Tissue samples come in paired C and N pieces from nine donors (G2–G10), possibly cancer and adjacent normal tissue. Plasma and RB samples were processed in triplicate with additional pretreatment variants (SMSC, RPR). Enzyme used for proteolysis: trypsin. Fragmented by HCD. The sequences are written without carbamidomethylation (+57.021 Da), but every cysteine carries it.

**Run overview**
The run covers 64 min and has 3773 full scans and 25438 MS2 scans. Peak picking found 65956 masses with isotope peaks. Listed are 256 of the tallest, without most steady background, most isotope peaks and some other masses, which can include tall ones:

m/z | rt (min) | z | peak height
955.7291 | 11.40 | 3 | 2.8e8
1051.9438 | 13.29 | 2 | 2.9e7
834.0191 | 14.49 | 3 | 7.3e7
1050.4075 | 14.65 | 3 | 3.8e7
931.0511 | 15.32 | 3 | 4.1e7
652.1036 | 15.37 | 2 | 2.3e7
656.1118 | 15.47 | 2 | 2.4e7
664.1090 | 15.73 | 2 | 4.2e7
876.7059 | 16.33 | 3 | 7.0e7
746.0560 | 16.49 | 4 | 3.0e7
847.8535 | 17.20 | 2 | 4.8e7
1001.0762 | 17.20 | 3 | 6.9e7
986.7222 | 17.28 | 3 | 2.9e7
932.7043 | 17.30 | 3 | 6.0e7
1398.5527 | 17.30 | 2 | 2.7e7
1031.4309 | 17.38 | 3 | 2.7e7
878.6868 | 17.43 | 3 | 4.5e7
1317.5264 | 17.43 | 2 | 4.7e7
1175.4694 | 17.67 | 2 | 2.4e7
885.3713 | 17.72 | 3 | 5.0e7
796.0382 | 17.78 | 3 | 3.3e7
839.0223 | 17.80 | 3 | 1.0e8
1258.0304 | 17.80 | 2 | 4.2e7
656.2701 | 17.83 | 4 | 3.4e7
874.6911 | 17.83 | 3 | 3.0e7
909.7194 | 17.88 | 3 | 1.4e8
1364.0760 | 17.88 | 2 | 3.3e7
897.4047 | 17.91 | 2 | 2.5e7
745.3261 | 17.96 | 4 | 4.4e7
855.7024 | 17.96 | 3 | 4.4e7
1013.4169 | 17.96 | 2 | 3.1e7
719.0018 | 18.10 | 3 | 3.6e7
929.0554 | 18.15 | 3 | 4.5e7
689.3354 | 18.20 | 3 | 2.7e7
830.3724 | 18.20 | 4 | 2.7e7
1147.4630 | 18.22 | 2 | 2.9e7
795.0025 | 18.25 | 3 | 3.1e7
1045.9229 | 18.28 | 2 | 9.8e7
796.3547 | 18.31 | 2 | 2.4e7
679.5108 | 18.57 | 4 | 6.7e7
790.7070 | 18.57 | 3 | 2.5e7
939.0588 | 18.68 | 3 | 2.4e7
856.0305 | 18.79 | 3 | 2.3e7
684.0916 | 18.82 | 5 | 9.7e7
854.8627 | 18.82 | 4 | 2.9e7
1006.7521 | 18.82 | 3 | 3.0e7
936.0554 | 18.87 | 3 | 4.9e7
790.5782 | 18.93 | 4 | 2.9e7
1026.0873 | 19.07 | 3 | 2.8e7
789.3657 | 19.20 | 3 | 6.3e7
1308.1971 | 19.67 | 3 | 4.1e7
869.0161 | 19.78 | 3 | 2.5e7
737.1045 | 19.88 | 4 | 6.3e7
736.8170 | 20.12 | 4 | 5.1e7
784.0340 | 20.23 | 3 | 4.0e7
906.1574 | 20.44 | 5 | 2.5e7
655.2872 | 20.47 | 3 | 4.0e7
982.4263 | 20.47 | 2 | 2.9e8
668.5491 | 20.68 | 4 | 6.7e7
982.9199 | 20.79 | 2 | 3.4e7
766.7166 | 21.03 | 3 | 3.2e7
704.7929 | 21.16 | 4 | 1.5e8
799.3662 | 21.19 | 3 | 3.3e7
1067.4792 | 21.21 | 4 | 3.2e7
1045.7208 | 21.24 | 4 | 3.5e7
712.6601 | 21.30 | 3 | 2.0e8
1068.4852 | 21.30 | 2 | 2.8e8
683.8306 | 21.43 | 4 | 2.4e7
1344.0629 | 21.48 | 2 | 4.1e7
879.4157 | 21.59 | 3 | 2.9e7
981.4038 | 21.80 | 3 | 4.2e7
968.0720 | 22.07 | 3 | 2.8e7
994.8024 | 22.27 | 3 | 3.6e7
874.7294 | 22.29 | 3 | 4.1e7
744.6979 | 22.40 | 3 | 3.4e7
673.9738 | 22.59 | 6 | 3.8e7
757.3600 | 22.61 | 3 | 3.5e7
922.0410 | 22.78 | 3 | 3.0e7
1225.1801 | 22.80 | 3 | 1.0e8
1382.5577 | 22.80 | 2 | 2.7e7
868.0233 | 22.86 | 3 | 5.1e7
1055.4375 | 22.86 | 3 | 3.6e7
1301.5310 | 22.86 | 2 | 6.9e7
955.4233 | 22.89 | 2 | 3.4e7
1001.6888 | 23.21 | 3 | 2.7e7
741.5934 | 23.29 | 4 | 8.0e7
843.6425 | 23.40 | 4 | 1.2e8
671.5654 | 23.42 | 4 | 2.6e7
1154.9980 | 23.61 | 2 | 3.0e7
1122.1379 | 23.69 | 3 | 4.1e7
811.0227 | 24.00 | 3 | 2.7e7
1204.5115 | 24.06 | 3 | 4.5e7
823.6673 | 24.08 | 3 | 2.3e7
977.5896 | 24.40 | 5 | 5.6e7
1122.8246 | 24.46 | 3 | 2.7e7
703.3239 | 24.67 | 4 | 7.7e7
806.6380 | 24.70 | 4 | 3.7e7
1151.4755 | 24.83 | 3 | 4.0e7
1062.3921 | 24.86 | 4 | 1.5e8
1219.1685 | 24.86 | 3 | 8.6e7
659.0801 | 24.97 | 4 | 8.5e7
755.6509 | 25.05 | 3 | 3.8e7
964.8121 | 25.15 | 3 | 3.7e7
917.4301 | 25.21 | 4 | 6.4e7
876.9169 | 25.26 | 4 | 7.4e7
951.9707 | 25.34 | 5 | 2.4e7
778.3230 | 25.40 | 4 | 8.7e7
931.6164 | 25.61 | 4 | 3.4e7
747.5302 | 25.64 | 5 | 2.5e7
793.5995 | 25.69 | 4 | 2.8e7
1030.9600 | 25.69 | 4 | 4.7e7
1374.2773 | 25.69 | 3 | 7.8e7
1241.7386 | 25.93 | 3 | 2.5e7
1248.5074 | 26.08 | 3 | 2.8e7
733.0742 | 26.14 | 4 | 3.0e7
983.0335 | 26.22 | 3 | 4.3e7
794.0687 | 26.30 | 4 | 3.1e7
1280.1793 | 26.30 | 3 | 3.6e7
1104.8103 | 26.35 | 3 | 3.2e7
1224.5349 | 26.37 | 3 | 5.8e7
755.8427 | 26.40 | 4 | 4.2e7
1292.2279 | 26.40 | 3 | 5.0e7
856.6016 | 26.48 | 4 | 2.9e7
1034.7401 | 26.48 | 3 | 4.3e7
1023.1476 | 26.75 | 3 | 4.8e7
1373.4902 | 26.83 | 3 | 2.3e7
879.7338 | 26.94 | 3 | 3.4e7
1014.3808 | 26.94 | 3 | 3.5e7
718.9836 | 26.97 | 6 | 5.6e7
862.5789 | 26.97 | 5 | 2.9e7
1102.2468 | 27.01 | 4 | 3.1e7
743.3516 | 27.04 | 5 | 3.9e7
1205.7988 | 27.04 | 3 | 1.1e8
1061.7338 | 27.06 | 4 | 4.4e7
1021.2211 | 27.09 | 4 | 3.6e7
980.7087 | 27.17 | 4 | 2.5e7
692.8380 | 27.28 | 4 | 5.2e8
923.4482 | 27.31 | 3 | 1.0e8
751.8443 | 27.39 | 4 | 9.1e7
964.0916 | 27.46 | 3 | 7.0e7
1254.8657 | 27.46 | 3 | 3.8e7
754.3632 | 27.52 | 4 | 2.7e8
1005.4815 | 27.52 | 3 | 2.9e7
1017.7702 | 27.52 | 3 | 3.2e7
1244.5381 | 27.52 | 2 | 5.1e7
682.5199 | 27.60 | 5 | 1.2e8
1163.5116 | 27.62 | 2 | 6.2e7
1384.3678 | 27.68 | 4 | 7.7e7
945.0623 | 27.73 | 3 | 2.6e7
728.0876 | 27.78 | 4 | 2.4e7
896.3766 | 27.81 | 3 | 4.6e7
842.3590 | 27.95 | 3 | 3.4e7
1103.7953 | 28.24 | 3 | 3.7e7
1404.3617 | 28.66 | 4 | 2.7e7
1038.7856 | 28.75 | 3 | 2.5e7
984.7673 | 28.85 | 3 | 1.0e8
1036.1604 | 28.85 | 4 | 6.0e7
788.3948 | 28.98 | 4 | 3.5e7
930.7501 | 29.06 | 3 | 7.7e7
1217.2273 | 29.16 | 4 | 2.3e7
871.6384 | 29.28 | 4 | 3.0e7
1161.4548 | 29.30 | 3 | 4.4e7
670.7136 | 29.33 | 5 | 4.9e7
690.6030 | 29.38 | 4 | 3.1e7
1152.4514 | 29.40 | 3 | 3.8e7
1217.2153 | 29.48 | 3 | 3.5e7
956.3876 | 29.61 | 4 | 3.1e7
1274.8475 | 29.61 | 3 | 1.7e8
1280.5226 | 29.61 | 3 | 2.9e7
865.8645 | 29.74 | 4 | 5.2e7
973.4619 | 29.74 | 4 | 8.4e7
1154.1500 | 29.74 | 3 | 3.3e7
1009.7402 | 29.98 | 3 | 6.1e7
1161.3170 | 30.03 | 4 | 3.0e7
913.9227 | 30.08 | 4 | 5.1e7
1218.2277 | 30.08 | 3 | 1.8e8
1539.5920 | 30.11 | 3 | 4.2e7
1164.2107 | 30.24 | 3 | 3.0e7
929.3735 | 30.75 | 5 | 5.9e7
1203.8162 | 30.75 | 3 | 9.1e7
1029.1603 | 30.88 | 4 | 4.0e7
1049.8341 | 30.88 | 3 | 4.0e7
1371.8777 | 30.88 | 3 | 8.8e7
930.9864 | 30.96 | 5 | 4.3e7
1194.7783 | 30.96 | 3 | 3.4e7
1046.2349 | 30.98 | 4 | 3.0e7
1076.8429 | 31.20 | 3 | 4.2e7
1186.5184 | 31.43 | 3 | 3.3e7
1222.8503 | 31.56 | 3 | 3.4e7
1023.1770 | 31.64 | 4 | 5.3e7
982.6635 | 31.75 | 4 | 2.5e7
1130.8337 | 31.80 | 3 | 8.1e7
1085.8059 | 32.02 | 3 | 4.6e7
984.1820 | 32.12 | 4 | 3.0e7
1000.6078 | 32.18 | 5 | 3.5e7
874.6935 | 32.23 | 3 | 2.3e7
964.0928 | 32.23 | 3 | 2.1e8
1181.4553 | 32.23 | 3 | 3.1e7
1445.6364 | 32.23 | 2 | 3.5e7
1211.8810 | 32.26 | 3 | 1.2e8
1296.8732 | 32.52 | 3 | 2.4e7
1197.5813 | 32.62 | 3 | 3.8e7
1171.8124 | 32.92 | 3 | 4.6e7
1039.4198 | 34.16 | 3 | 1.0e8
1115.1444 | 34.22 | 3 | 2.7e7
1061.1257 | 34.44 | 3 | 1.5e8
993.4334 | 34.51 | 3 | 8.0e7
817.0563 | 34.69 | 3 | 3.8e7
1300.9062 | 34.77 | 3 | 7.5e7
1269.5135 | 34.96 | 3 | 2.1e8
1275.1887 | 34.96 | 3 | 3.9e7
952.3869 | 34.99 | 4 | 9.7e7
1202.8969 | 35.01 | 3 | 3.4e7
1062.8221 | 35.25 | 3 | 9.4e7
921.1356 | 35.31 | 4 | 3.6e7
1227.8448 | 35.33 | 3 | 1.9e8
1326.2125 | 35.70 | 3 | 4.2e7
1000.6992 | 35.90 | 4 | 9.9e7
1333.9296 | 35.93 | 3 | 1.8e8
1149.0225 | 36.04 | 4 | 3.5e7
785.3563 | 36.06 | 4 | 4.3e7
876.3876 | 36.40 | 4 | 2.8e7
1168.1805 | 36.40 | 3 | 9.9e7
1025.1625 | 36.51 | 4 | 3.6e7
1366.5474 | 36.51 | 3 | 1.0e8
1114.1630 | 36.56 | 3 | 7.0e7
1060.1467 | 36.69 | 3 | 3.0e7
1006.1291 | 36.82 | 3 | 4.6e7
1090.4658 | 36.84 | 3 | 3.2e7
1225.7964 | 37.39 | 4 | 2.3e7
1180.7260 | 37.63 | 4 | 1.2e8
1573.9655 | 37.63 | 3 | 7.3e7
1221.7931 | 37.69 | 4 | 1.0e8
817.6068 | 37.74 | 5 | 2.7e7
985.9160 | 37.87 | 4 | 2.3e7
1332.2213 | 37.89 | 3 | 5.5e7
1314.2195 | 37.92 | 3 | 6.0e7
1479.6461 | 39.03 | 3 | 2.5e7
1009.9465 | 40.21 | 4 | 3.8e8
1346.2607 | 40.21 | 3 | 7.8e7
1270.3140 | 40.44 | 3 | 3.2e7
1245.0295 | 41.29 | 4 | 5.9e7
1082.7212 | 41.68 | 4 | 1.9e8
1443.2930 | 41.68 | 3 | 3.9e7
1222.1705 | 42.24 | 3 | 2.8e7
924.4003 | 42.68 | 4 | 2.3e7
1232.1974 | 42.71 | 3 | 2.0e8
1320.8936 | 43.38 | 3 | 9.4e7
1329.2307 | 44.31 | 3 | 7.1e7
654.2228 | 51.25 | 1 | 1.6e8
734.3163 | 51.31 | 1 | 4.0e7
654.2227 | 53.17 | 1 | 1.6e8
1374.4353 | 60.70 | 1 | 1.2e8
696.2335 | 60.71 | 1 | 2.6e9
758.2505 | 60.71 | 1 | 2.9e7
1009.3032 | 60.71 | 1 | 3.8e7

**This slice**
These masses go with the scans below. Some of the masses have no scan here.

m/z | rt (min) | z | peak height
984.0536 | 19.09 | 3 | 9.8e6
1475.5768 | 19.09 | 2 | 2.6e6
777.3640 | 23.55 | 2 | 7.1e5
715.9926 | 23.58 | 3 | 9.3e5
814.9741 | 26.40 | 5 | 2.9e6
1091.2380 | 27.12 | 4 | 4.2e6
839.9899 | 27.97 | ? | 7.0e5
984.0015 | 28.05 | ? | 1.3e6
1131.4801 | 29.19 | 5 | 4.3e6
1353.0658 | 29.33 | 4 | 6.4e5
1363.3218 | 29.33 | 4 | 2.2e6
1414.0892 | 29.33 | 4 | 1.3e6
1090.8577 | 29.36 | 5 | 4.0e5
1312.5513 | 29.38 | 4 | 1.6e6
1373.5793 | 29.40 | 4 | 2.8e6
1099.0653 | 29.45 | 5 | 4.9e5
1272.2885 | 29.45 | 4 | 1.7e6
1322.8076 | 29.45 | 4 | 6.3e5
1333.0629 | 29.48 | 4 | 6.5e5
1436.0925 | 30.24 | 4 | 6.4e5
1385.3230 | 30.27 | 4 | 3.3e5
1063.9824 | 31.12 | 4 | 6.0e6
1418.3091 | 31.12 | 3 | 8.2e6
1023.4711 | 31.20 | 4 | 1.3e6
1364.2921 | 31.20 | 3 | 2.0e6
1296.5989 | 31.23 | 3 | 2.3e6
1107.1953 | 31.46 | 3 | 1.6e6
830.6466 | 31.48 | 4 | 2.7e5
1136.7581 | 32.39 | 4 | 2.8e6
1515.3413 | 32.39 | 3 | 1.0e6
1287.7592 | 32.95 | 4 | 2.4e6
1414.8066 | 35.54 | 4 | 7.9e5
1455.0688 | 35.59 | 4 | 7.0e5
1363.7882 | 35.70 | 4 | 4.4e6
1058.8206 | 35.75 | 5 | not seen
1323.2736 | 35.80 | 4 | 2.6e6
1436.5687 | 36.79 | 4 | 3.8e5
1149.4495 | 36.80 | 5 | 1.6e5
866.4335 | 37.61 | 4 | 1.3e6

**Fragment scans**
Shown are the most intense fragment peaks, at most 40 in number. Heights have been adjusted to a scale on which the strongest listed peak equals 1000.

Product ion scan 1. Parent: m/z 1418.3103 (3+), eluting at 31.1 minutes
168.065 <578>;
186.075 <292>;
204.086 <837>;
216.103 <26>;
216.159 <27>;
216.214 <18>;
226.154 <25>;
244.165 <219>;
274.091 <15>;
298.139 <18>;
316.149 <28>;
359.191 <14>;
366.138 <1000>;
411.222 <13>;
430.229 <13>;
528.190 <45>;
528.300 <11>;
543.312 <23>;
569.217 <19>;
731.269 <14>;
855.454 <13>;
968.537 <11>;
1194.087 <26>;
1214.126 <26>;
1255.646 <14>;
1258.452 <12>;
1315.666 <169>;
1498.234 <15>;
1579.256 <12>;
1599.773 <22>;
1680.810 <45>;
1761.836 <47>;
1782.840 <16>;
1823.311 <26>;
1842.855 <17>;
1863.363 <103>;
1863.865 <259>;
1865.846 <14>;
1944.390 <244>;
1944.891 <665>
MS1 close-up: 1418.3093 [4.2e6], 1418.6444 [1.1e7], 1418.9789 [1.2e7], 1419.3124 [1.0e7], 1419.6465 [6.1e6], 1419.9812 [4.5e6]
Ions assigned: 244.165 -> y2 +PK, 359.191 -> y3 +D, 430.229 -> y4 +A, 543.312 -> y5 +L, 316.149 -> b3 +LDS, 528.300 -> b5 +LV, 855.454 -> b8 +AQQ, 968.537 -> b9 +L, 226.154 -> y2-H2O, 298.139 -> b3-H2O, 411.222 -> b4-H2O, 168.065 -> HexNAc-2H2O, 186.075 -> HexNAc-H2O, 204.086 -> HexNAc, 366.138 -> HexHexNAc, 528.190 -> Hex2HexNAc, 1214.126 -> Y0 2+, 1315.666 -> Y1 2+, 1498.234 -> Y3 2+, 1579.256 -> Y4 2+
Best candidate: LDSLVAQQLQSKN(HexNAc5Hex5)ECGILADPK
Conf.: 90%
Could also be: -

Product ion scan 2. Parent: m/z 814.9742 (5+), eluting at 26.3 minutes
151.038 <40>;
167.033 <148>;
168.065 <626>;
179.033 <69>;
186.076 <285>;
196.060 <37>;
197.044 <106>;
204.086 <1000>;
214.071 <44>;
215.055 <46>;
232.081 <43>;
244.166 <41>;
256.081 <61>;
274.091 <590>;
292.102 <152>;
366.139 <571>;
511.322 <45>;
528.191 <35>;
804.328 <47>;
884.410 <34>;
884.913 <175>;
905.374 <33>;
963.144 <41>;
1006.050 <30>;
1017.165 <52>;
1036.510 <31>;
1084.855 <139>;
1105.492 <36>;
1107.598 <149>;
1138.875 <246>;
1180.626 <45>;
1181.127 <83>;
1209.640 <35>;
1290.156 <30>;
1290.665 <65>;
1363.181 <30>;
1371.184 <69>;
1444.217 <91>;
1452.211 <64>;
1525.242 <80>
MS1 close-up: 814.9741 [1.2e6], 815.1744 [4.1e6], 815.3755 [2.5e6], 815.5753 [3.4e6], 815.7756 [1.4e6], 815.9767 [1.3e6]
Ions assigned: nothing assigned
Best candidate: not identified

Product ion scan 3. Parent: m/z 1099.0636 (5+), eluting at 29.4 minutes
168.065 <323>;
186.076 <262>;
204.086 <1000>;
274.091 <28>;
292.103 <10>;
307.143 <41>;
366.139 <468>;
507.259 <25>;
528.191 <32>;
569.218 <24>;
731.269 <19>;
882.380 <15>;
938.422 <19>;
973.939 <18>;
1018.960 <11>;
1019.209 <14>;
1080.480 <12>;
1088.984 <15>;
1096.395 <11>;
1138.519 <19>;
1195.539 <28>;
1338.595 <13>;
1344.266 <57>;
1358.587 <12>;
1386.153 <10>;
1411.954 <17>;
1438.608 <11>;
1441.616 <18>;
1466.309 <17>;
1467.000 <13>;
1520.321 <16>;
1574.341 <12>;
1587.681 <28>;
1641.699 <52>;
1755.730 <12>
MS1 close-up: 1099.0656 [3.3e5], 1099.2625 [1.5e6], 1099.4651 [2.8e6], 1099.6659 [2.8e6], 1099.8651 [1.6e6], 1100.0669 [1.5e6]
Ions assigned: 307.143 -> y2 +CK, 507.259 -> y4 +TV, 1438.608 -> y12, 1441.616 -> b12, 938.422 -> b16 2+, 973.939 -> b17 2+ +A, 1088.984 -> b19 2+ +TE, 1138.519 -> b20 2+ +V, 1195.539 -> b21 2+ +N, 882.380 -> y15-NH3 2+, 168.065 -> HexNAc-2H2O, 186.076 -> HexNAc-H2O, 204.086 -> HexNAc, 366.139 -> HexHexNAc, 528.191 -> Hex2HexNAc, 1344.266 -> Y1 3+, 1411.954 -> Y2 3+
Best candidate: CSQKPVTHCVEDGTYLATEVNPADTCCNITVCK carrying about 1664 Da of N-glycan of unsettled composition
Conf.: 90%
Could also be: -

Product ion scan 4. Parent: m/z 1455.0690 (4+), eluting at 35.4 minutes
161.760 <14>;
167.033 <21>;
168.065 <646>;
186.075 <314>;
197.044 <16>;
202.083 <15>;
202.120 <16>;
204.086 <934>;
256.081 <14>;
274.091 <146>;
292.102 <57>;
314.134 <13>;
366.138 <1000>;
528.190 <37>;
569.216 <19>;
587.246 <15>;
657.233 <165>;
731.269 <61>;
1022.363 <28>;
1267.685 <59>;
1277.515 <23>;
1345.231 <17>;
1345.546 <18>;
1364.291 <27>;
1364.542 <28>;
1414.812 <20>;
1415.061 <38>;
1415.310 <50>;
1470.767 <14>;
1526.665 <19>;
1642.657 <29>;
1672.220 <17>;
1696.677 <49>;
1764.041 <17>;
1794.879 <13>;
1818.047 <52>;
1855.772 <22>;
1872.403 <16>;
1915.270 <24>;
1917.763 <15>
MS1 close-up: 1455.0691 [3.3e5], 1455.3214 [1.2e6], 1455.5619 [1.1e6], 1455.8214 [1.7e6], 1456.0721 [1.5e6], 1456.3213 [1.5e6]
Ions assigned: nothing assigned
Best candidate: no confident match

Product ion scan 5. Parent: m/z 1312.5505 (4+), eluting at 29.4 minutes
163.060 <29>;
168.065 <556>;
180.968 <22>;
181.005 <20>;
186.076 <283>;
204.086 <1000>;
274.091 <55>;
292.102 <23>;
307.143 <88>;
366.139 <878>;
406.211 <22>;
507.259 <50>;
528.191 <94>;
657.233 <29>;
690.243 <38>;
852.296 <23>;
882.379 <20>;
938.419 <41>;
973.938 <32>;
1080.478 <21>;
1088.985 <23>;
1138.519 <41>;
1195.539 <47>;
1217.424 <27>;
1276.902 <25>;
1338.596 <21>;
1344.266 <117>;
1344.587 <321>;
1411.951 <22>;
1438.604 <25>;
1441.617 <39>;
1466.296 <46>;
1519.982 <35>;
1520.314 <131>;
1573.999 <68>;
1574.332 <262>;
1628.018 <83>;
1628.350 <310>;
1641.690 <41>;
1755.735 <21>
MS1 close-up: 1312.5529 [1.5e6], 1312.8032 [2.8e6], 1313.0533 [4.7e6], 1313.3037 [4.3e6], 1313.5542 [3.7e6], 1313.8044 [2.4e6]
Ions assigned: 307.143 -> y2 +CK, 406.211 -> y3 +V, 507.259 -> y4 +T, 1438.604 -> y12, 1441.617 -> b12, 938.419 -> b16 2+, 973.938 -> b17 2+ +A, 1088.985 -> b19 2+ +TE, 1138.519 -> b20 2+ +V, 1195.539 -> b21 2+ +N, 882.379 -> y15-NH3 2+, 1080.478 -> b9-H2O, 168.065 -> HexNAc-2H2O, 186.076 -> HexNAc-H2O, 204.086 -> HexNAc, 366.139 -> HexHexNAc, 528.191 -> Hex2HexNAc, 1344.266 -> Y1 3+, 1411.951 -> Y2 3+, 1519.982 -> Y4 3+, 1573.999 -> Y5 3+, 1520.314 -> Y4 3+ M+1, 1574.332 -> Y5 3+ M+1
Best candidate: CSQKPVTHCVEDGTYLATEVNPADTCCNITVCK plus an N-glycan near 1419 Da; its composition is open
Conf.: 90%
Could also be: -

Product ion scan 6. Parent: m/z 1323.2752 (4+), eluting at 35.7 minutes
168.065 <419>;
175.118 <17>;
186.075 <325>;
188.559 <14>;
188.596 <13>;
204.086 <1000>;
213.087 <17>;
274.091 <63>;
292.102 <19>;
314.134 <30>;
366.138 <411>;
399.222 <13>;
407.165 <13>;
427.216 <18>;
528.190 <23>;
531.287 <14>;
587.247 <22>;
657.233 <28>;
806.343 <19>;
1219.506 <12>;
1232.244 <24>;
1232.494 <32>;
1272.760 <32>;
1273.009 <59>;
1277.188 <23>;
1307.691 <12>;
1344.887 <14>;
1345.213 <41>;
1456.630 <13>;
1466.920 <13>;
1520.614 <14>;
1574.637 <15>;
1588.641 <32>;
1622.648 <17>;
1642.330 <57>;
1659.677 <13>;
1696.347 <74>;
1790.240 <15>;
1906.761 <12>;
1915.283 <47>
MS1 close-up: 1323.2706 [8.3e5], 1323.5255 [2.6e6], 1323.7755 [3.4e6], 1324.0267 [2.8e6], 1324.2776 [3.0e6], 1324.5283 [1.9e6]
Ions assigned: 175.118 -> y1 +R, 1520.614 -> y23 2+, 314.134 -> b3 +TPD, 427.216 -> b4 +L, 587.247 -> b5 +C, 1219.506 -> b10, 1659.677 -> b13 +YYN, 399.222 -> a4, 168.065 -> HexNAc-2H2O, 186.075 -> HexNAc-H2O, 204.086 -> HexNAc, 366.138 -> HexHexNAc, 528.190 -> Hex2HexNAc, 1277.188 -> Y1 3+, 1344.887 -> Y2 3+, 1915.283 -> Y1 2+, 213.087 -> internal-PD, 1345.213 -> Y2 3+ M+1
Best candidate: TPDLCPIFCDYYNPPHECEWHYEPCGNR, glycosylated (about 1664 Da of glycan, composition uncertain)
Conf.: 90%
Could also be: -

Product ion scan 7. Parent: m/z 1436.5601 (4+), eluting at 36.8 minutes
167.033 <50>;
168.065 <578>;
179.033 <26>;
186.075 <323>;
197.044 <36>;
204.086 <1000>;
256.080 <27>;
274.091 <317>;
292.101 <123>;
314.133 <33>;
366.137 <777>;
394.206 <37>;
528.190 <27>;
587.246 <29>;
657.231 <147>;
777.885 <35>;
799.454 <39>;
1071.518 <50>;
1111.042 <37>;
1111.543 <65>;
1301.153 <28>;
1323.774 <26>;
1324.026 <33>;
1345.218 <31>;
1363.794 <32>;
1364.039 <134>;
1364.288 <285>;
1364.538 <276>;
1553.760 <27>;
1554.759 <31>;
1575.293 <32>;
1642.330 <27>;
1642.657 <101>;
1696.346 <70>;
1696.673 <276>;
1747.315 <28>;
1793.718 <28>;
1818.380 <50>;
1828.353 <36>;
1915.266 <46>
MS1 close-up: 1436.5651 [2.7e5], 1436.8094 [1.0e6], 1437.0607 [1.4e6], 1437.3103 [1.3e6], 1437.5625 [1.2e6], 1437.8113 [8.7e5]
Ions assigned: nothing assigned
Best candidate: no reliable match

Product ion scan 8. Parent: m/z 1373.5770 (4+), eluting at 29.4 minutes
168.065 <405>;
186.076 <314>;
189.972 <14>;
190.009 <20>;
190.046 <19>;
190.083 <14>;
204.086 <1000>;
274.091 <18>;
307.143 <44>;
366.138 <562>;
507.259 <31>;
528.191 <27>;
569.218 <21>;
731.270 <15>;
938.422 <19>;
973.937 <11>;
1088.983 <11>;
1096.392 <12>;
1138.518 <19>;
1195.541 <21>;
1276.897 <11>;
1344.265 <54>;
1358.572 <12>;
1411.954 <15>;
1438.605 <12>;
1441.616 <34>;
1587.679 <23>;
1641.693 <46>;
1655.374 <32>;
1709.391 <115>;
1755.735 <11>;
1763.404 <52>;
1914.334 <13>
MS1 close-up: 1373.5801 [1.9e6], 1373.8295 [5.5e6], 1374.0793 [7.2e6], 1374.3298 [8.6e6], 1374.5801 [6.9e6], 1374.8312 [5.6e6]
Ions assigned: 307.143 -> y2 +CK, 507.259 -> y4 +TV, 1438.605 -> y12, 1441.616 -> b12, 938.422 -> b16 2+, 973.937 -> b17 2+ +A, 1088.983 -> b19 2+ +TE, 1138.518 -> b20 2+ +V, 1195.541 -> b21 2+ +N, 168.065 -> HexNAc-2H2O, 186.076 -> HexNAc-H2O, 204.086 -> HexNAc, 366.138 -> HexHexNAc, 528.191 -> Hex2HexNAc, 1344.265 -> Y1 3+, 1411.954 -> Y2 3+, 1914.334 -> Y0 2+
Best candidate: CSQKPVTHCVEDGTYLATEVNPADTCCN(HexNAc5Hex4)ITVCK
Conf.: 90%
Could also be: -

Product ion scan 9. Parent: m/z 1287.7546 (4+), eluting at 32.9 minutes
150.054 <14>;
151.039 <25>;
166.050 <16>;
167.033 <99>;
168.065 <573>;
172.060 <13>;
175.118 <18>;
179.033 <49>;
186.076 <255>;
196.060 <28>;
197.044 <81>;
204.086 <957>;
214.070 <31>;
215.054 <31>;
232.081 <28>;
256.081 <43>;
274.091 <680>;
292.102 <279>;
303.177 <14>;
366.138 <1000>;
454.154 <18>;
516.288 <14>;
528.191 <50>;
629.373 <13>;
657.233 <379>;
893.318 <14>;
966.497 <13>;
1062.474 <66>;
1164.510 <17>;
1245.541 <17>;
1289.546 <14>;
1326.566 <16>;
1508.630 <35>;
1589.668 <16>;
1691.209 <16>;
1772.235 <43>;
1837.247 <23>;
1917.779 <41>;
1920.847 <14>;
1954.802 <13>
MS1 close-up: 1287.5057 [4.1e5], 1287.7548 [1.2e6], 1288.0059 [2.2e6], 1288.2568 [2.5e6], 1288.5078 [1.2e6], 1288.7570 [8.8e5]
Ions assigned: nothing assigned
Best candidate: no reliable match

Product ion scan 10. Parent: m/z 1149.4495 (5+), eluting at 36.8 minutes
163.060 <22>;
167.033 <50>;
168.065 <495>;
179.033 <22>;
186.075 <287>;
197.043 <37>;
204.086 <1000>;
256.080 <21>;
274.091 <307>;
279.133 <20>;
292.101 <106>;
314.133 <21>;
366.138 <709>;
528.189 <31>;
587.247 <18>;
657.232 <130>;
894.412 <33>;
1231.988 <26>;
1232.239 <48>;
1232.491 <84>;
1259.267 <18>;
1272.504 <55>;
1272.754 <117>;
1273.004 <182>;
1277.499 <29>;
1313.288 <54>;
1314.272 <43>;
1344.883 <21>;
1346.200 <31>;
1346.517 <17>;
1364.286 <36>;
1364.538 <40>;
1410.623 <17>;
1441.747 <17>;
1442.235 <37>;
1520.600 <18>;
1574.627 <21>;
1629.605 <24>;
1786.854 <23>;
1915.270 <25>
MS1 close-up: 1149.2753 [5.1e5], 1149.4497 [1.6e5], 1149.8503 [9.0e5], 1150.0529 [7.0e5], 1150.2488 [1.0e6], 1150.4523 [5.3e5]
Ions assigned: nothing assigned
Best candidate: unidentified

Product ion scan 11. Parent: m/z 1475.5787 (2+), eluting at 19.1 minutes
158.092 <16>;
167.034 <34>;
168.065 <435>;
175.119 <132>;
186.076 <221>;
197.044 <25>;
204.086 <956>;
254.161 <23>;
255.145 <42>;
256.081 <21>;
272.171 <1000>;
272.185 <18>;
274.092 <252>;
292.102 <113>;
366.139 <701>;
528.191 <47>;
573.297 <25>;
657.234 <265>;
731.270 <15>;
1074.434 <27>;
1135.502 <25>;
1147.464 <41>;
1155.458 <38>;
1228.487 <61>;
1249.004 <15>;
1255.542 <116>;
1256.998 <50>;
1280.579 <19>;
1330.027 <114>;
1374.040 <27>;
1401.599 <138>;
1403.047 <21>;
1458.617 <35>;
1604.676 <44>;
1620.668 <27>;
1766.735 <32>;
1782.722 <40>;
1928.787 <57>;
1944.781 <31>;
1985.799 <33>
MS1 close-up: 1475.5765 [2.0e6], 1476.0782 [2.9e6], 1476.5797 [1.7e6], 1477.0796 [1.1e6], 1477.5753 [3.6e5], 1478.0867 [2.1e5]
Ions assigned: 175.119 -> y1 +R, 272.171 -> y2 +P, 573.297 -> y5 +SVD, 158.092 -> y1-NH3, 254.161 -> y2-H2O, 255.145 -> y2-NH3, 168.065 -> HexNAc-2H2O, 186.076 -> HexNAc-H2O, 204.086 -> HexNAc, 274.092 -> NeuAc-H2O, 292.102 -> NeuAc, 366.139 -> HexHexNAc, 528.191 -> Hex2HexNAc, 657.234 -> HexHexNAcNeuAc, 1255.542 -> Y1, 1401.599 -> Y1+Fuc, 1458.617 -> Y2, 1604.676 -> Y2+Fuc, 1620.668 -> Y3, 1782.722 -> Y4, 1944.781 -> Y5
Best candidate: SYN(HexNAc4Hex4Fuc1NeuAc1)DSVDPR
Conf.: 90%
Could also be: -

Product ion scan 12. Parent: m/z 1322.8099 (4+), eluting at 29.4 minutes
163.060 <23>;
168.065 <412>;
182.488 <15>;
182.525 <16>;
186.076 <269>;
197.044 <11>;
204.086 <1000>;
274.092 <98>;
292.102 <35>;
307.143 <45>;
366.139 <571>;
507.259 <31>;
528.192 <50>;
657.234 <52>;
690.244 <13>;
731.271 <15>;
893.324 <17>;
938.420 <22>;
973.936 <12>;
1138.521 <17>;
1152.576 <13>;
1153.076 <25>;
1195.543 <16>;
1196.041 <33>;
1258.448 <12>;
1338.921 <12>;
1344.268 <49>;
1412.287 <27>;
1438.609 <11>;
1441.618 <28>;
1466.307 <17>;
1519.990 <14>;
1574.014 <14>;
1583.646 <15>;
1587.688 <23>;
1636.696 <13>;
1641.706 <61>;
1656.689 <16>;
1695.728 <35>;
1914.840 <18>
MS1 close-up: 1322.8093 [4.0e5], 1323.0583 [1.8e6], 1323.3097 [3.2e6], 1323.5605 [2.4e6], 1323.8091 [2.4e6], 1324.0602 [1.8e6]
Ions assigned: 307.143 -> y2 +CK, 507.259 -> y4 +TV, 1438.609 -> y12, 1441.618 -> b12, 938.420 -> b16 2+, 973.936 -> b17 2+ +A, 1138.521 -> b20 2+ +TEV, 1195.543 -> b21 2+ +N, 168.065 -> HexNAc-2H2O, 186.076 -> HexNAc-H2O, 204.086 -> HexNAc, 366.139 -> HexHexNAc, 528.192 -> Hex2HexNAc, 1344.268 -> Y1 3+, 1519.990 -> Y4 3+, 1574.014 -> Y5 3+, 1196.041 -> b21 2+ M+1
Best candidate: CSQKPVTHCVEDGTYLATEVNPADTCCNITVCK, glycosylated (about 1461 Da of glycan, composition uncertain)
Conf.: 90%
Could also be: -

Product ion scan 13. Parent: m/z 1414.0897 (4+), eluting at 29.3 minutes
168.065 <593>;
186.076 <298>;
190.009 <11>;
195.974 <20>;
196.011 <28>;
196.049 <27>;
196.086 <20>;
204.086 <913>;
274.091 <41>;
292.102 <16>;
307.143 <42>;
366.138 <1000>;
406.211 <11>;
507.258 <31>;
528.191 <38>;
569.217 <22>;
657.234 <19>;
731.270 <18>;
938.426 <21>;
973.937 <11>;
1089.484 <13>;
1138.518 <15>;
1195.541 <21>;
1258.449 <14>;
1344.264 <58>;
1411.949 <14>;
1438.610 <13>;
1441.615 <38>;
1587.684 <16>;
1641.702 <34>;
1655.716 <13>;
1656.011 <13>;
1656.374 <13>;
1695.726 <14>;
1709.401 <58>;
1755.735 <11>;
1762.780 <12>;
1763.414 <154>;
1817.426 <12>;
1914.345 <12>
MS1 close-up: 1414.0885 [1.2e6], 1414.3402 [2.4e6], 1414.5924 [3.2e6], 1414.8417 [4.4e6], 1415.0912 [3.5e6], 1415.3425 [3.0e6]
Ions assigned: 307.143 -> y2 +CK, 406.211 -> y3 +V, 507.258 -> y4 +T, 1438.610 -> y12, 1441.615 -> b12, 938.426 -> b16 2+, 973.937 -> b17 2+ +A, 1138.518 -> b20 2+ +TEV, 1195.541 -> b21 2+ +N, 168.065 -> HexNAc-2H2O, 186.076 -> HexNAc-H2O, 204.086 -> HexNAc, 366.138 -> HexHexNAc, 528.191 -> Hex2HexNAc, 1344.264 -> Y1 3+, 1411.949 -> Y2 3+, 1914.345 -> Y0 2+
Best candidate: CSQKPVTHCVEDGTYLATEVNPADTCCNITVCK plus an N-glycan near 1826 Da; its composition is open
Conf.: 90%
Could also be: -

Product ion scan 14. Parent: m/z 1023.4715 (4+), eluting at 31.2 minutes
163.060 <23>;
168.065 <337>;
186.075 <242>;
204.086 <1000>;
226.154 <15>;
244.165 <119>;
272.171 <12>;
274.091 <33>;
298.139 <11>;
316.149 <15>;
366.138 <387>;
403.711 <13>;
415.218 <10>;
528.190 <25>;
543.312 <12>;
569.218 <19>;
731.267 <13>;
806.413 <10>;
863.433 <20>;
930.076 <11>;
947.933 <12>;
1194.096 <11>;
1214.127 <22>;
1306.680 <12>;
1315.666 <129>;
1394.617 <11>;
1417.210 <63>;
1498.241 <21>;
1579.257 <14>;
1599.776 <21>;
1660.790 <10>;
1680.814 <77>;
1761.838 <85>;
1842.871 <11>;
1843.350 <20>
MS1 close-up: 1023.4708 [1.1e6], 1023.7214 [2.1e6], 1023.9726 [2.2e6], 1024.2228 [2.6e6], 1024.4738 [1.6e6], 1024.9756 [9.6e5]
Ions assigned: nothing assigned
Best candidate: unknown

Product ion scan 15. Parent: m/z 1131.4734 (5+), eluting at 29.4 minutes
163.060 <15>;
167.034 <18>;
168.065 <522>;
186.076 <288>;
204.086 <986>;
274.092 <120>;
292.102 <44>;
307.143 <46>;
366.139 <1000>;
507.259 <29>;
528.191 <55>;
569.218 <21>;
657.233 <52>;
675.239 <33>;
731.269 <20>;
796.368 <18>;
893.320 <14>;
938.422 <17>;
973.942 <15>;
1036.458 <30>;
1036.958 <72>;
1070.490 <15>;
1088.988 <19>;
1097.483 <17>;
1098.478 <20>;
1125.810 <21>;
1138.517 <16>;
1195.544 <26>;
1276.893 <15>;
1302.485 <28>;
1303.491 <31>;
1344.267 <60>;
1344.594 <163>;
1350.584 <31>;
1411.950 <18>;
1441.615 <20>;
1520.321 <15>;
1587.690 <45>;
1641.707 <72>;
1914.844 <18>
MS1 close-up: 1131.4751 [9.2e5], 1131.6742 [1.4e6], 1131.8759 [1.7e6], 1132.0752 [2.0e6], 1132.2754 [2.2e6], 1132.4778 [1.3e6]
Ions assigned: 307.143 -> y2 +CK, 507.259 -> y4 +TV, 1098.478 -> b9, 1441.615 -> b12 +VED, 938.422 -> b16 2+, 973.942 -> b17 2+ +A, 1088.988 -> b19 2+ +TE, 1138.517 -> b20 2+ +V, 1195.544 -> b21 2+ +N, 1070.490 -> a9, 168.065 -> HexNAc-2H2O, 186.076 -> HexNAc-H2O, 204.086 -> HexNAc, 366.139 -> HexHexNAc, 528.191 -> Hex2HexNAc, 1344.267 -> Y1 3+, 1411.950 -> Y2 3+, 1344.594 -> Y1 3+ M+1
Best candidate: CSQKPVTHCVEDGTYLATEVNPADTCCNITVCK, glycosylated (about 1826 Da of glycan, composition uncertain)
Conf.: 90%
Could also be: -

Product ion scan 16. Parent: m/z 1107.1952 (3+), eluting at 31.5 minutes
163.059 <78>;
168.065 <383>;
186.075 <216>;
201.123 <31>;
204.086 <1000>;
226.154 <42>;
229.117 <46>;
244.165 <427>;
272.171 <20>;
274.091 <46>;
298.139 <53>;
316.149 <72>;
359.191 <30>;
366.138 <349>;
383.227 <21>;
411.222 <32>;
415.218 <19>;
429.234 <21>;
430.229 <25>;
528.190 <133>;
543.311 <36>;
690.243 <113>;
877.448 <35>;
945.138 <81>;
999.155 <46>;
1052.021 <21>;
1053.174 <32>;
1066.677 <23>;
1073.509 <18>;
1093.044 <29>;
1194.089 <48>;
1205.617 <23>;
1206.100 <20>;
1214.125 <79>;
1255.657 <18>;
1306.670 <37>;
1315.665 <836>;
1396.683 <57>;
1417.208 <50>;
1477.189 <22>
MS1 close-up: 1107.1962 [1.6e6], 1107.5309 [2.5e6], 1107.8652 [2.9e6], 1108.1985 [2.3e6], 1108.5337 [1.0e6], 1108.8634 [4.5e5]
Ions assigned: 244.165 -> y2 +PK, 359.191 -> y3 +D, 430.229 -> y4 +A, 543.311 -> y5 +L, 229.117 -> b2 +LD, 316.149 -> b3 +S, 429.234 -> b4 +L, 226.154 -> y2-H2O, 298.139 -> b3-H2O, 411.222 -> b4-H2O, 201.123 -> a2, 168.065 -> HexNAc-2H2O, 186.075 -> HexNAc-H2O, 204.086 -> HexNAc, 366.138 -> HexHexNAc, 528.190 -> Hex2HexNAc, 877.448 -> Y1 3+, 945.138 -> Y2 3+, 999.155 -> Y3 3+, 1053.174 -> Y4 3+, 1214.125 -> Y0 2+, 1315.665 -> Y1 2+, 1417.208 -> Y2 2+, 415.218 -> internal-DSLV
Best candidate: LDSLVAQQLQSKNECGILADPK plus an N-glycan near 892 Da; its composition is open
Conf.: 90%
Could also be: -

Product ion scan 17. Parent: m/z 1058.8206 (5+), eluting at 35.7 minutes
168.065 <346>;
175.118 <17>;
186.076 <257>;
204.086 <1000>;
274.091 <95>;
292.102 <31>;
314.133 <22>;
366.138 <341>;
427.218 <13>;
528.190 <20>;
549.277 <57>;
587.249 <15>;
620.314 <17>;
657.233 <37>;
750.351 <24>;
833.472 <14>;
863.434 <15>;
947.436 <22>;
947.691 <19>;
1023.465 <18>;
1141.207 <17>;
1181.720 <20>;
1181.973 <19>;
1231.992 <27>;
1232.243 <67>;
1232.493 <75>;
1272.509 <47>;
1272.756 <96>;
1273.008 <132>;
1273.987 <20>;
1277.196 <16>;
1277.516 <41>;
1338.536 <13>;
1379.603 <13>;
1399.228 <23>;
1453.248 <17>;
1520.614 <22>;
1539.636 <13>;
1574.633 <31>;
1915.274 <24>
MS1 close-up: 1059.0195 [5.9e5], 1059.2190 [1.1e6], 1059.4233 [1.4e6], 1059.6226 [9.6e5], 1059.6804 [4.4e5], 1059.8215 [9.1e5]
Ions assigned: nothing assigned
Best candidate: unidentified

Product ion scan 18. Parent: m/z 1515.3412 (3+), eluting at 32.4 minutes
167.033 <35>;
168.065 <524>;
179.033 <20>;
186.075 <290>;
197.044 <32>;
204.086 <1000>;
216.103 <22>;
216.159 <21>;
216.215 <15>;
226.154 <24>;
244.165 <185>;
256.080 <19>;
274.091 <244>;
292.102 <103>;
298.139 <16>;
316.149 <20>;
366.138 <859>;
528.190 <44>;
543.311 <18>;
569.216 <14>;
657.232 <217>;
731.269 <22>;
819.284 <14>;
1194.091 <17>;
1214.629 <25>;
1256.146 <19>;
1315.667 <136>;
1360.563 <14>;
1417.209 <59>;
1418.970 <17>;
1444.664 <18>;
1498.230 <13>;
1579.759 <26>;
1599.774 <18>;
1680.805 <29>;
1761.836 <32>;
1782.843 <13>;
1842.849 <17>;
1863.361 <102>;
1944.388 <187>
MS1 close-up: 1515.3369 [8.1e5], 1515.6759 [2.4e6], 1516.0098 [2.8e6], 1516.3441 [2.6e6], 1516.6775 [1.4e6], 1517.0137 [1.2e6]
Ions assigned: nothing assigned
Best candidate: no confident match

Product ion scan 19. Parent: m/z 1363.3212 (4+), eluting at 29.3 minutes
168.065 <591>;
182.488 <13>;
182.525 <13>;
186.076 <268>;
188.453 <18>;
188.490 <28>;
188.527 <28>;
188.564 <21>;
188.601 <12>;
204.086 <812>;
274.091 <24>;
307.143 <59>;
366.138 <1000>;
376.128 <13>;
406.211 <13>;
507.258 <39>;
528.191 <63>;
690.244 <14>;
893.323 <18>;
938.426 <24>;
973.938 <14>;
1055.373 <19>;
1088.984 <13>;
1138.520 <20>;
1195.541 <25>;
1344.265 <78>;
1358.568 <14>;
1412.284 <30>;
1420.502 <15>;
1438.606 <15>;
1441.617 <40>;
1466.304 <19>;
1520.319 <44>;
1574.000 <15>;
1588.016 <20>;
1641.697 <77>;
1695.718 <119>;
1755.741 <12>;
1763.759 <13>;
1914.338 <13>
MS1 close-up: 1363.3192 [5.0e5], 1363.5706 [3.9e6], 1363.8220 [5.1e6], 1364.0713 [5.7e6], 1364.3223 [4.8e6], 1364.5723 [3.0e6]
Ions assigned: 307.143 -> y2 +CK, 406.211 -> y3 +V, 507.258 -> y4 +T, 1438.606 -> y12, 376.128 -> b3 +CSQ, 1441.617 -> b12, 938.426 -> b16 2+, 973.938 -> b17 2+ +A, 1088.984 -> b19 2+ +TE, 1138.520 -> b20 2+ +V, 1195.541 -> b21 2+ +N, 168.065 -> HexNAc-2H2O, 186.076 -> HexNAc-H2O, 204.086 -> HexNAc, 366.138 -> HexHexNAc, 528.191 -> Hex2HexNAc, 1344.265 -> Y1 3+, 1574.000 -> Y5 3+, 1914.338 -> Y0 2+
Best candidate: CSQKPVTHCVEDGTYLATEVNPADTCCN(HexNAc4Hex5)ITVCK
Conf.: 90%
Could also be: -

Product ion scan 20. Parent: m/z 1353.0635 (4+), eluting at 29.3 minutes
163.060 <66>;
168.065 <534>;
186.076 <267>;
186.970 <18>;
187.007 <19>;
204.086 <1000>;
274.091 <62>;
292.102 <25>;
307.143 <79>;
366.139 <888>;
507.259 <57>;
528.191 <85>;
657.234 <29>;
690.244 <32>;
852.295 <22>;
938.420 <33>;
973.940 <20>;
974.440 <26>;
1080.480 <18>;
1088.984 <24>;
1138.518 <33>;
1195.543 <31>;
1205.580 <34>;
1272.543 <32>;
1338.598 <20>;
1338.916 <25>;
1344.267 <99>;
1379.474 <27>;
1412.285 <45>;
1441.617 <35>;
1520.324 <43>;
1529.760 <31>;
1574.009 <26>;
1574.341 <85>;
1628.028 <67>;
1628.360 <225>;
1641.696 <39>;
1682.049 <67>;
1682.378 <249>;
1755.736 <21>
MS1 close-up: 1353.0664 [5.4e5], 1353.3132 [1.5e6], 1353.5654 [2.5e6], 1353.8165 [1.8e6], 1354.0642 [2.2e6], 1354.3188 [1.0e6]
Ions assigned: 307.143 -> y2 +CK, 507.259 -> y4 +TV, 1441.617 -> b12, 938.420 -> b16 2+, 973.940 -> b17 2+ +A, 1088.984 -> b19 2+ +TE, 1138.518 -> b20 2+ +V, 1195.543 -> b21 2+ +N, 1080.480 -> b9-H2O, 168.065 -> HexNAc-2H2O, 186.076 -> HexNAc-H2O, 204.086 -> HexNAc, 366.139 -> HexHexNAc, 528.191 -> Hex2HexNAc, 1344.267 -> Y1 3+, 1574.009 -> Y5 3+, 974.440 -> b17 2+ M+1, 1574.341 -> Y5 3+ M+1
Best candidate: CSQKPVTHCVEDGTYLATEVNPADTCCNITVCK plus an N-glycan near 1582 Da; its composition is open
Conf.: 90%
Could also be: -

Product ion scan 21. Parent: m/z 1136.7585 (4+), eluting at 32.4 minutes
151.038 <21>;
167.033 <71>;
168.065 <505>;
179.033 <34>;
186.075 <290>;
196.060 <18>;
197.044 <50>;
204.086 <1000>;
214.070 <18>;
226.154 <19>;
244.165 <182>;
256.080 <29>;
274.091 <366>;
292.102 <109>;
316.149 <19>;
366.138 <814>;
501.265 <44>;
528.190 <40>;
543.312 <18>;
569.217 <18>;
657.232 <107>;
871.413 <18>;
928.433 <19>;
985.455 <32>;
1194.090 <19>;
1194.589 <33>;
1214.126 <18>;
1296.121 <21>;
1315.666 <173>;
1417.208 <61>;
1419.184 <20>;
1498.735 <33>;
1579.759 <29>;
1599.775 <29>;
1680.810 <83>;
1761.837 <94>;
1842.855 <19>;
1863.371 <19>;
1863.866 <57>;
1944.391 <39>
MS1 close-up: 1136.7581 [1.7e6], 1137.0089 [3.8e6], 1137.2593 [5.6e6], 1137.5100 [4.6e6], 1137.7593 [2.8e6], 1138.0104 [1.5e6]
Ions assigned: nothing assigned
Best candidate: none found

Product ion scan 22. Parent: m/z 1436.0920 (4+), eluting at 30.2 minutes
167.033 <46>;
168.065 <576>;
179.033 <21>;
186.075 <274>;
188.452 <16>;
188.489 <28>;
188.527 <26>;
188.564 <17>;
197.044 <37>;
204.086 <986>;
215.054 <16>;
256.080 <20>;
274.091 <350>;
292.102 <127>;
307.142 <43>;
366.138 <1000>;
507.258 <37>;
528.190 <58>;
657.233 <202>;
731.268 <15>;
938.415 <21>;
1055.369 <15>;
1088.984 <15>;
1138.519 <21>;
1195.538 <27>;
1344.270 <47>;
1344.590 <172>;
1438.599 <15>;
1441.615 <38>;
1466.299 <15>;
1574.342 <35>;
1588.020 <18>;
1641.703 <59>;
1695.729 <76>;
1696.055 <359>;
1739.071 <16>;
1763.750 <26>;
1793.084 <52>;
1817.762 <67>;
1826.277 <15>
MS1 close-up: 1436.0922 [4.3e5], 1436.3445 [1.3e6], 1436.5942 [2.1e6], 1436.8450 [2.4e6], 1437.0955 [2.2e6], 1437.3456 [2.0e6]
Ions assigned: nothing assigned
Best candidate: no reliable match

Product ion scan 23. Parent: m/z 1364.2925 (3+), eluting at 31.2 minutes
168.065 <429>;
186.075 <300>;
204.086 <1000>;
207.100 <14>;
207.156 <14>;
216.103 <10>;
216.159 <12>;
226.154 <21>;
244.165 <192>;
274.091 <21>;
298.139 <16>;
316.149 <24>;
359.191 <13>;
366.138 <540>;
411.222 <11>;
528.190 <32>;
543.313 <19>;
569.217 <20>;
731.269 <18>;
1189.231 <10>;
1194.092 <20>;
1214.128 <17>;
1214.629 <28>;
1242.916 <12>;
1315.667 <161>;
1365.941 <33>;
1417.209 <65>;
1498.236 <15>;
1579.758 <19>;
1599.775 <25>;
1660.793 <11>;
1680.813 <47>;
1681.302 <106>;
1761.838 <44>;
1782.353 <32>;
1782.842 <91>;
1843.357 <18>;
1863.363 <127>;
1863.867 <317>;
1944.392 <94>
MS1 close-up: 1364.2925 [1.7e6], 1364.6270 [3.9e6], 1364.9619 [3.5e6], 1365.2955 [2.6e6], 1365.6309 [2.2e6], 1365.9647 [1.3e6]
Ions assigned: nothing assigned
Best candidate: no confident match

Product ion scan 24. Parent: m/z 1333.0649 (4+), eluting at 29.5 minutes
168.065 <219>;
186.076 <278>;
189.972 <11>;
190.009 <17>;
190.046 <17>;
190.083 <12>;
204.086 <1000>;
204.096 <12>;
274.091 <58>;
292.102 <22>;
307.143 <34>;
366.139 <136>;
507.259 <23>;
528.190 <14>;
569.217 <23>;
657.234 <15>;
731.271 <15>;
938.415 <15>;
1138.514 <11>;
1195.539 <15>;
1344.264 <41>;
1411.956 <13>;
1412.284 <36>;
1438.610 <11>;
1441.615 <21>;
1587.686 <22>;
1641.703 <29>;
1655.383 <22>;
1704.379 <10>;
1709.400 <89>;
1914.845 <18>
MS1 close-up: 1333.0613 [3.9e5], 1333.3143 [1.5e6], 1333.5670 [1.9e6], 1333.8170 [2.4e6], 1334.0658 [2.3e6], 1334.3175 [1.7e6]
Ions assigned: nothing assigned
Best candidate: unknown

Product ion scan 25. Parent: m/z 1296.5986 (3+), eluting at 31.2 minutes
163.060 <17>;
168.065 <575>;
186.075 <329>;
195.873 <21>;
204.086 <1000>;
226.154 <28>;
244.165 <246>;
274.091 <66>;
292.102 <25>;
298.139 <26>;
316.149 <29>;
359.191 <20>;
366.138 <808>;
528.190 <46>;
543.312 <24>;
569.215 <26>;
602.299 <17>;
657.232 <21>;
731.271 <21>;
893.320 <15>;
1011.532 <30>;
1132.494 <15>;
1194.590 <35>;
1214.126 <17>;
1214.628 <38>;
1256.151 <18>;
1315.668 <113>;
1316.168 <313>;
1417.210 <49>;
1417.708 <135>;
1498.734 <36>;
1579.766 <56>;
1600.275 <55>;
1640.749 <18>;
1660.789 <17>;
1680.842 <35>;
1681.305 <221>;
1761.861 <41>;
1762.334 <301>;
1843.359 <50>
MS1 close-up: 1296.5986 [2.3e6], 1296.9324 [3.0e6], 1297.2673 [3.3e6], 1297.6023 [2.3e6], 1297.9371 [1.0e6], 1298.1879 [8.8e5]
Ions assigned: nothing assigned
Best candidate: unknown

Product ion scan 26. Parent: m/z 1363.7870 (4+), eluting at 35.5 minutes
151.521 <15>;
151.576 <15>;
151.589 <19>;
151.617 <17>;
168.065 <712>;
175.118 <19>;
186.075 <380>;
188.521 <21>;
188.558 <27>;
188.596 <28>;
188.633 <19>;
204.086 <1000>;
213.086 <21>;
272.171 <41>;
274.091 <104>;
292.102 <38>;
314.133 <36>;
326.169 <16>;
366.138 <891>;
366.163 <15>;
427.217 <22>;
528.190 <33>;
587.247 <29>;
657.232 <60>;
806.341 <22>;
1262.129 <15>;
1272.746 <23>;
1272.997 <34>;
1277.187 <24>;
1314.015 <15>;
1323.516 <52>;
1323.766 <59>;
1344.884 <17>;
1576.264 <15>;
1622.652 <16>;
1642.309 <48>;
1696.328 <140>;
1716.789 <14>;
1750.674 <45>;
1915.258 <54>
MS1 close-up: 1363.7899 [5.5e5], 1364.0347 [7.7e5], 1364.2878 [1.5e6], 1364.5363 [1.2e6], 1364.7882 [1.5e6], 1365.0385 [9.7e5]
Ions assigned: nothing assigned
Best candidate: none found

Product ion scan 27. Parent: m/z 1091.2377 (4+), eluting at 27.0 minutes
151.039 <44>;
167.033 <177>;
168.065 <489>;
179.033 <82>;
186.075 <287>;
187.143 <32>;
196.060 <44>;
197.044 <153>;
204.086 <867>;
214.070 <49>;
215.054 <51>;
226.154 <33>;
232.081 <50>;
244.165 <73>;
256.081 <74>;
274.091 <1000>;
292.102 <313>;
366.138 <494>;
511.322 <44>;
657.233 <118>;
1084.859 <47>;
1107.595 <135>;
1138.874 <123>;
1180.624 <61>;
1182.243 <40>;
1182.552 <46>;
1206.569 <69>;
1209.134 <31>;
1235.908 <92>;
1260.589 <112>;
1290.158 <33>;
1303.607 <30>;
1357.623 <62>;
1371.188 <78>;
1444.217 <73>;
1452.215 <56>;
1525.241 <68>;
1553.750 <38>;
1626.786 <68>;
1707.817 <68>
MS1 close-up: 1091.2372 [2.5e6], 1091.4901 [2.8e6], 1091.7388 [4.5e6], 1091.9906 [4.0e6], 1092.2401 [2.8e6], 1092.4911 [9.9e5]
Ions assigned: nothing assigned
Best candidate: no peptide assigned

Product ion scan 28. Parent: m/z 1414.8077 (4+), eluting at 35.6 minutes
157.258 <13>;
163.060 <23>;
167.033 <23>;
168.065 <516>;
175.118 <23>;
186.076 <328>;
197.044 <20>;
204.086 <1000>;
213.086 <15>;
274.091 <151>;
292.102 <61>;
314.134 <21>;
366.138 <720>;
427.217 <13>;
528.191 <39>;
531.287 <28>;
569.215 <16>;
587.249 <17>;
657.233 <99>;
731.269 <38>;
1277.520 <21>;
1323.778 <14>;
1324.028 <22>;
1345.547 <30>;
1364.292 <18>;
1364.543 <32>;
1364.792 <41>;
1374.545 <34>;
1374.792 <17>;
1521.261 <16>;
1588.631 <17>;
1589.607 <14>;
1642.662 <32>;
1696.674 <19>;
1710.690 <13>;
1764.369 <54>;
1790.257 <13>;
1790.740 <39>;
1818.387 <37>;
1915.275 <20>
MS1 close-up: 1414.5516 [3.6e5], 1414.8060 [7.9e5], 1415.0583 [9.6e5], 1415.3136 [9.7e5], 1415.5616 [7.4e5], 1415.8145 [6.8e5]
Ions assigned: nothing assigned
Best candidate: unassigned

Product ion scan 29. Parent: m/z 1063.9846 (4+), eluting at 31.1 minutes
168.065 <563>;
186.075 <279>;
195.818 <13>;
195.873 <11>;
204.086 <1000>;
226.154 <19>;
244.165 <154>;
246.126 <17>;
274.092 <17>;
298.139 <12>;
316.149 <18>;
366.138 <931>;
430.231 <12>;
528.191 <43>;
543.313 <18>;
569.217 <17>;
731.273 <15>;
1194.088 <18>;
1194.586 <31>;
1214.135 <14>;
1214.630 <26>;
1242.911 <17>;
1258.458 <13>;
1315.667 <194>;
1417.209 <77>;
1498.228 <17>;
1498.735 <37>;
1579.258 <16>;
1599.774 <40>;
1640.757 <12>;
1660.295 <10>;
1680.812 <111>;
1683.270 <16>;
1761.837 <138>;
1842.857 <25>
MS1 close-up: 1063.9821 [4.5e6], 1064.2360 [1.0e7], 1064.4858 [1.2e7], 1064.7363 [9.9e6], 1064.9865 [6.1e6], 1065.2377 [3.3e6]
Ions assigned: nothing assigned
Best candidate: no confident match

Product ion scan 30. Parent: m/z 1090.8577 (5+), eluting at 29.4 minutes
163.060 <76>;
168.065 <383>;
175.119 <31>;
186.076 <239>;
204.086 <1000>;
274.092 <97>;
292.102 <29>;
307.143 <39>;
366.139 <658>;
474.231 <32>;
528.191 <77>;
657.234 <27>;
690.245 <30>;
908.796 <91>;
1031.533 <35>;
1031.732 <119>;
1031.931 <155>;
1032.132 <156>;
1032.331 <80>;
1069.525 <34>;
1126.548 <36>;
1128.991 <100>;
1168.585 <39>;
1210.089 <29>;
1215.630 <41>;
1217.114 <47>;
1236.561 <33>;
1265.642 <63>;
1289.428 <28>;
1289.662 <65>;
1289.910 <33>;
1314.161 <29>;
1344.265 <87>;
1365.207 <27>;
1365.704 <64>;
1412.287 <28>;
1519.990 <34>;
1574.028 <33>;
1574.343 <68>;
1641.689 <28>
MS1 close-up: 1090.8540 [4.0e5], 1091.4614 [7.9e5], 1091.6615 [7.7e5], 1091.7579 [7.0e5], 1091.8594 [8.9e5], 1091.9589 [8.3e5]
Ions assigned: nothing assigned
Best candidate: no peptide assigned

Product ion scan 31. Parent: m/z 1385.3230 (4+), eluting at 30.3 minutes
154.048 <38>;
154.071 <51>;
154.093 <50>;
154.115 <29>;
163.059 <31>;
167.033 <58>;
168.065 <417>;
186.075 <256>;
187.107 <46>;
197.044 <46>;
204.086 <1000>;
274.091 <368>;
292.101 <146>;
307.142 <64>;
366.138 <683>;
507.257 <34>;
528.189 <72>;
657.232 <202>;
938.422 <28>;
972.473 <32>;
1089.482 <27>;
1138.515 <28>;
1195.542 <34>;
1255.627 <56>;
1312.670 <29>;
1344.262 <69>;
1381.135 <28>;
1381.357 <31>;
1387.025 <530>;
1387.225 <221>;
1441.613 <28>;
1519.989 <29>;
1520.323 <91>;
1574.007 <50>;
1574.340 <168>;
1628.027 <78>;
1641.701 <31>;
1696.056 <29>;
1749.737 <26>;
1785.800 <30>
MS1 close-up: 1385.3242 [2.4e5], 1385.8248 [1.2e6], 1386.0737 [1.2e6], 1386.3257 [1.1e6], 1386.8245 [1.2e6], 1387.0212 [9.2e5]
Ions assigned: nothing assigned
Best candidate: none found

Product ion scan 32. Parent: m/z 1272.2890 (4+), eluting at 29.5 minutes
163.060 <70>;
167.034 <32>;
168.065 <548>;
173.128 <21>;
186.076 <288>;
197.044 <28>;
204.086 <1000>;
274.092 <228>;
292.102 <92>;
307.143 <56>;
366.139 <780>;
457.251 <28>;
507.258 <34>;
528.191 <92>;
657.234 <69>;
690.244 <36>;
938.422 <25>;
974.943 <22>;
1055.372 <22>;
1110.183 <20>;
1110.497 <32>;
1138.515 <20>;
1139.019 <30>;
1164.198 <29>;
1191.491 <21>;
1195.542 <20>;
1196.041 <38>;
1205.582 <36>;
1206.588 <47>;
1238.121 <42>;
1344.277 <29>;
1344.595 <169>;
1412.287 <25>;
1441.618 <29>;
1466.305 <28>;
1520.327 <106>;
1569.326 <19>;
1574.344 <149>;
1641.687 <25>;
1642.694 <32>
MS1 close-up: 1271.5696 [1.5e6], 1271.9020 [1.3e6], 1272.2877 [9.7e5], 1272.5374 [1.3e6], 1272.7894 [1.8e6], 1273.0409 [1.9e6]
Ions assigned: nothing assigned
Best candidate: none found

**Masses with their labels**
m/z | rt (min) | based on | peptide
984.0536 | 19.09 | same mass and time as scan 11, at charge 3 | SYN(HexNAc4Hex4Fuc1NeuAc1)DSVDPR
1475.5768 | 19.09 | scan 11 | SYN(HexNAc4Hex4Fuc1NeuAc1)DSVDPR
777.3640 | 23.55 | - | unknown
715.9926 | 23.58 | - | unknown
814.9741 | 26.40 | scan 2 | unknown
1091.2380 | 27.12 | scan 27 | unknown
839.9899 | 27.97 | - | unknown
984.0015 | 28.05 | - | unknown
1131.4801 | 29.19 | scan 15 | CSQKPVTHCVEDGTYLATEVNPADTCCNITVCK with an N-glycan of about 1826 Da, composition not settled
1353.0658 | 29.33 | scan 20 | CSQKPVTHCVEDGTYLATEVNPADTCCNITVCK plus an N-glycan near 1582 Da; its composition is open
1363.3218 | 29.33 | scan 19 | CSQKPVTHCVEDGTYLATEVNPADTCCN(HexNAc4Hex5)ITVCK
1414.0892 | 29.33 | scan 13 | CSQKPVTHCVEDGTYLATEVNPADTCCNITVCK plus an N-glycan near 1826 Da; its composition is open
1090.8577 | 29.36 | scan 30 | unknown
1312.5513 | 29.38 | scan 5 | CSQKPVTHCVEDGTYLATEVNPADTCCNITVCK plus an N-glycan near 1419 Da; its composition is open
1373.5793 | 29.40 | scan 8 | CSQKPVTHCVEDGTYLATEVNPADTCCN(HexNAc5Hex4)ITVCK
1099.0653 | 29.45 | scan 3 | CSQKPVTHCVEDGTYLATEVNPADTCCNITVCK, glycosylated (about 1664 Da of glycan, composition uncertain)
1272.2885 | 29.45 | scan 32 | unknown
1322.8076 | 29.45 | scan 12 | CSQKPVTHCVEDGTYLATEVNPADTCCNITVCK plus an N-glycan near 1461 Da; its composition is open
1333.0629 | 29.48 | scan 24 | unknown
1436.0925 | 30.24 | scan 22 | unknown
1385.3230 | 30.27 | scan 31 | unknown
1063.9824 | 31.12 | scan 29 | unknown
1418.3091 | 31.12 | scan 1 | LDSLVAQQLQSKN(HexNAc5Hex5)ECGILADPK
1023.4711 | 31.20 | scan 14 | unknown
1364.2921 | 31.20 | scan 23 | unknown
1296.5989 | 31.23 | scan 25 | unknown
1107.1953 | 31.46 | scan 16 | LDSLVAQQLQSKNECGILADPK carrying about 892 Da of N-glycan of unsettled composition
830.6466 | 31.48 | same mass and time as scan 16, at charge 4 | LDSLVAQQLQSKNECGILADPK, glycosylated (about 892 Da of glycan, composition uncertain)
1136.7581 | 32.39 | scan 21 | unknown
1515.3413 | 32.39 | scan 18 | unknown
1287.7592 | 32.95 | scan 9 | unknown
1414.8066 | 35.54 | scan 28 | unknown
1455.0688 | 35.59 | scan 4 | unknown
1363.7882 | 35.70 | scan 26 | unknown
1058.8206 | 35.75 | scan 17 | unknown
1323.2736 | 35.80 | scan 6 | TPDLCPIFCDYYNPPHECEWHYEPCGNR, glycosylated (about 1664 Da of glycan, composition uncertain)
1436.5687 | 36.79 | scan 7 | unknown
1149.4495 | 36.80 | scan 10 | unknown
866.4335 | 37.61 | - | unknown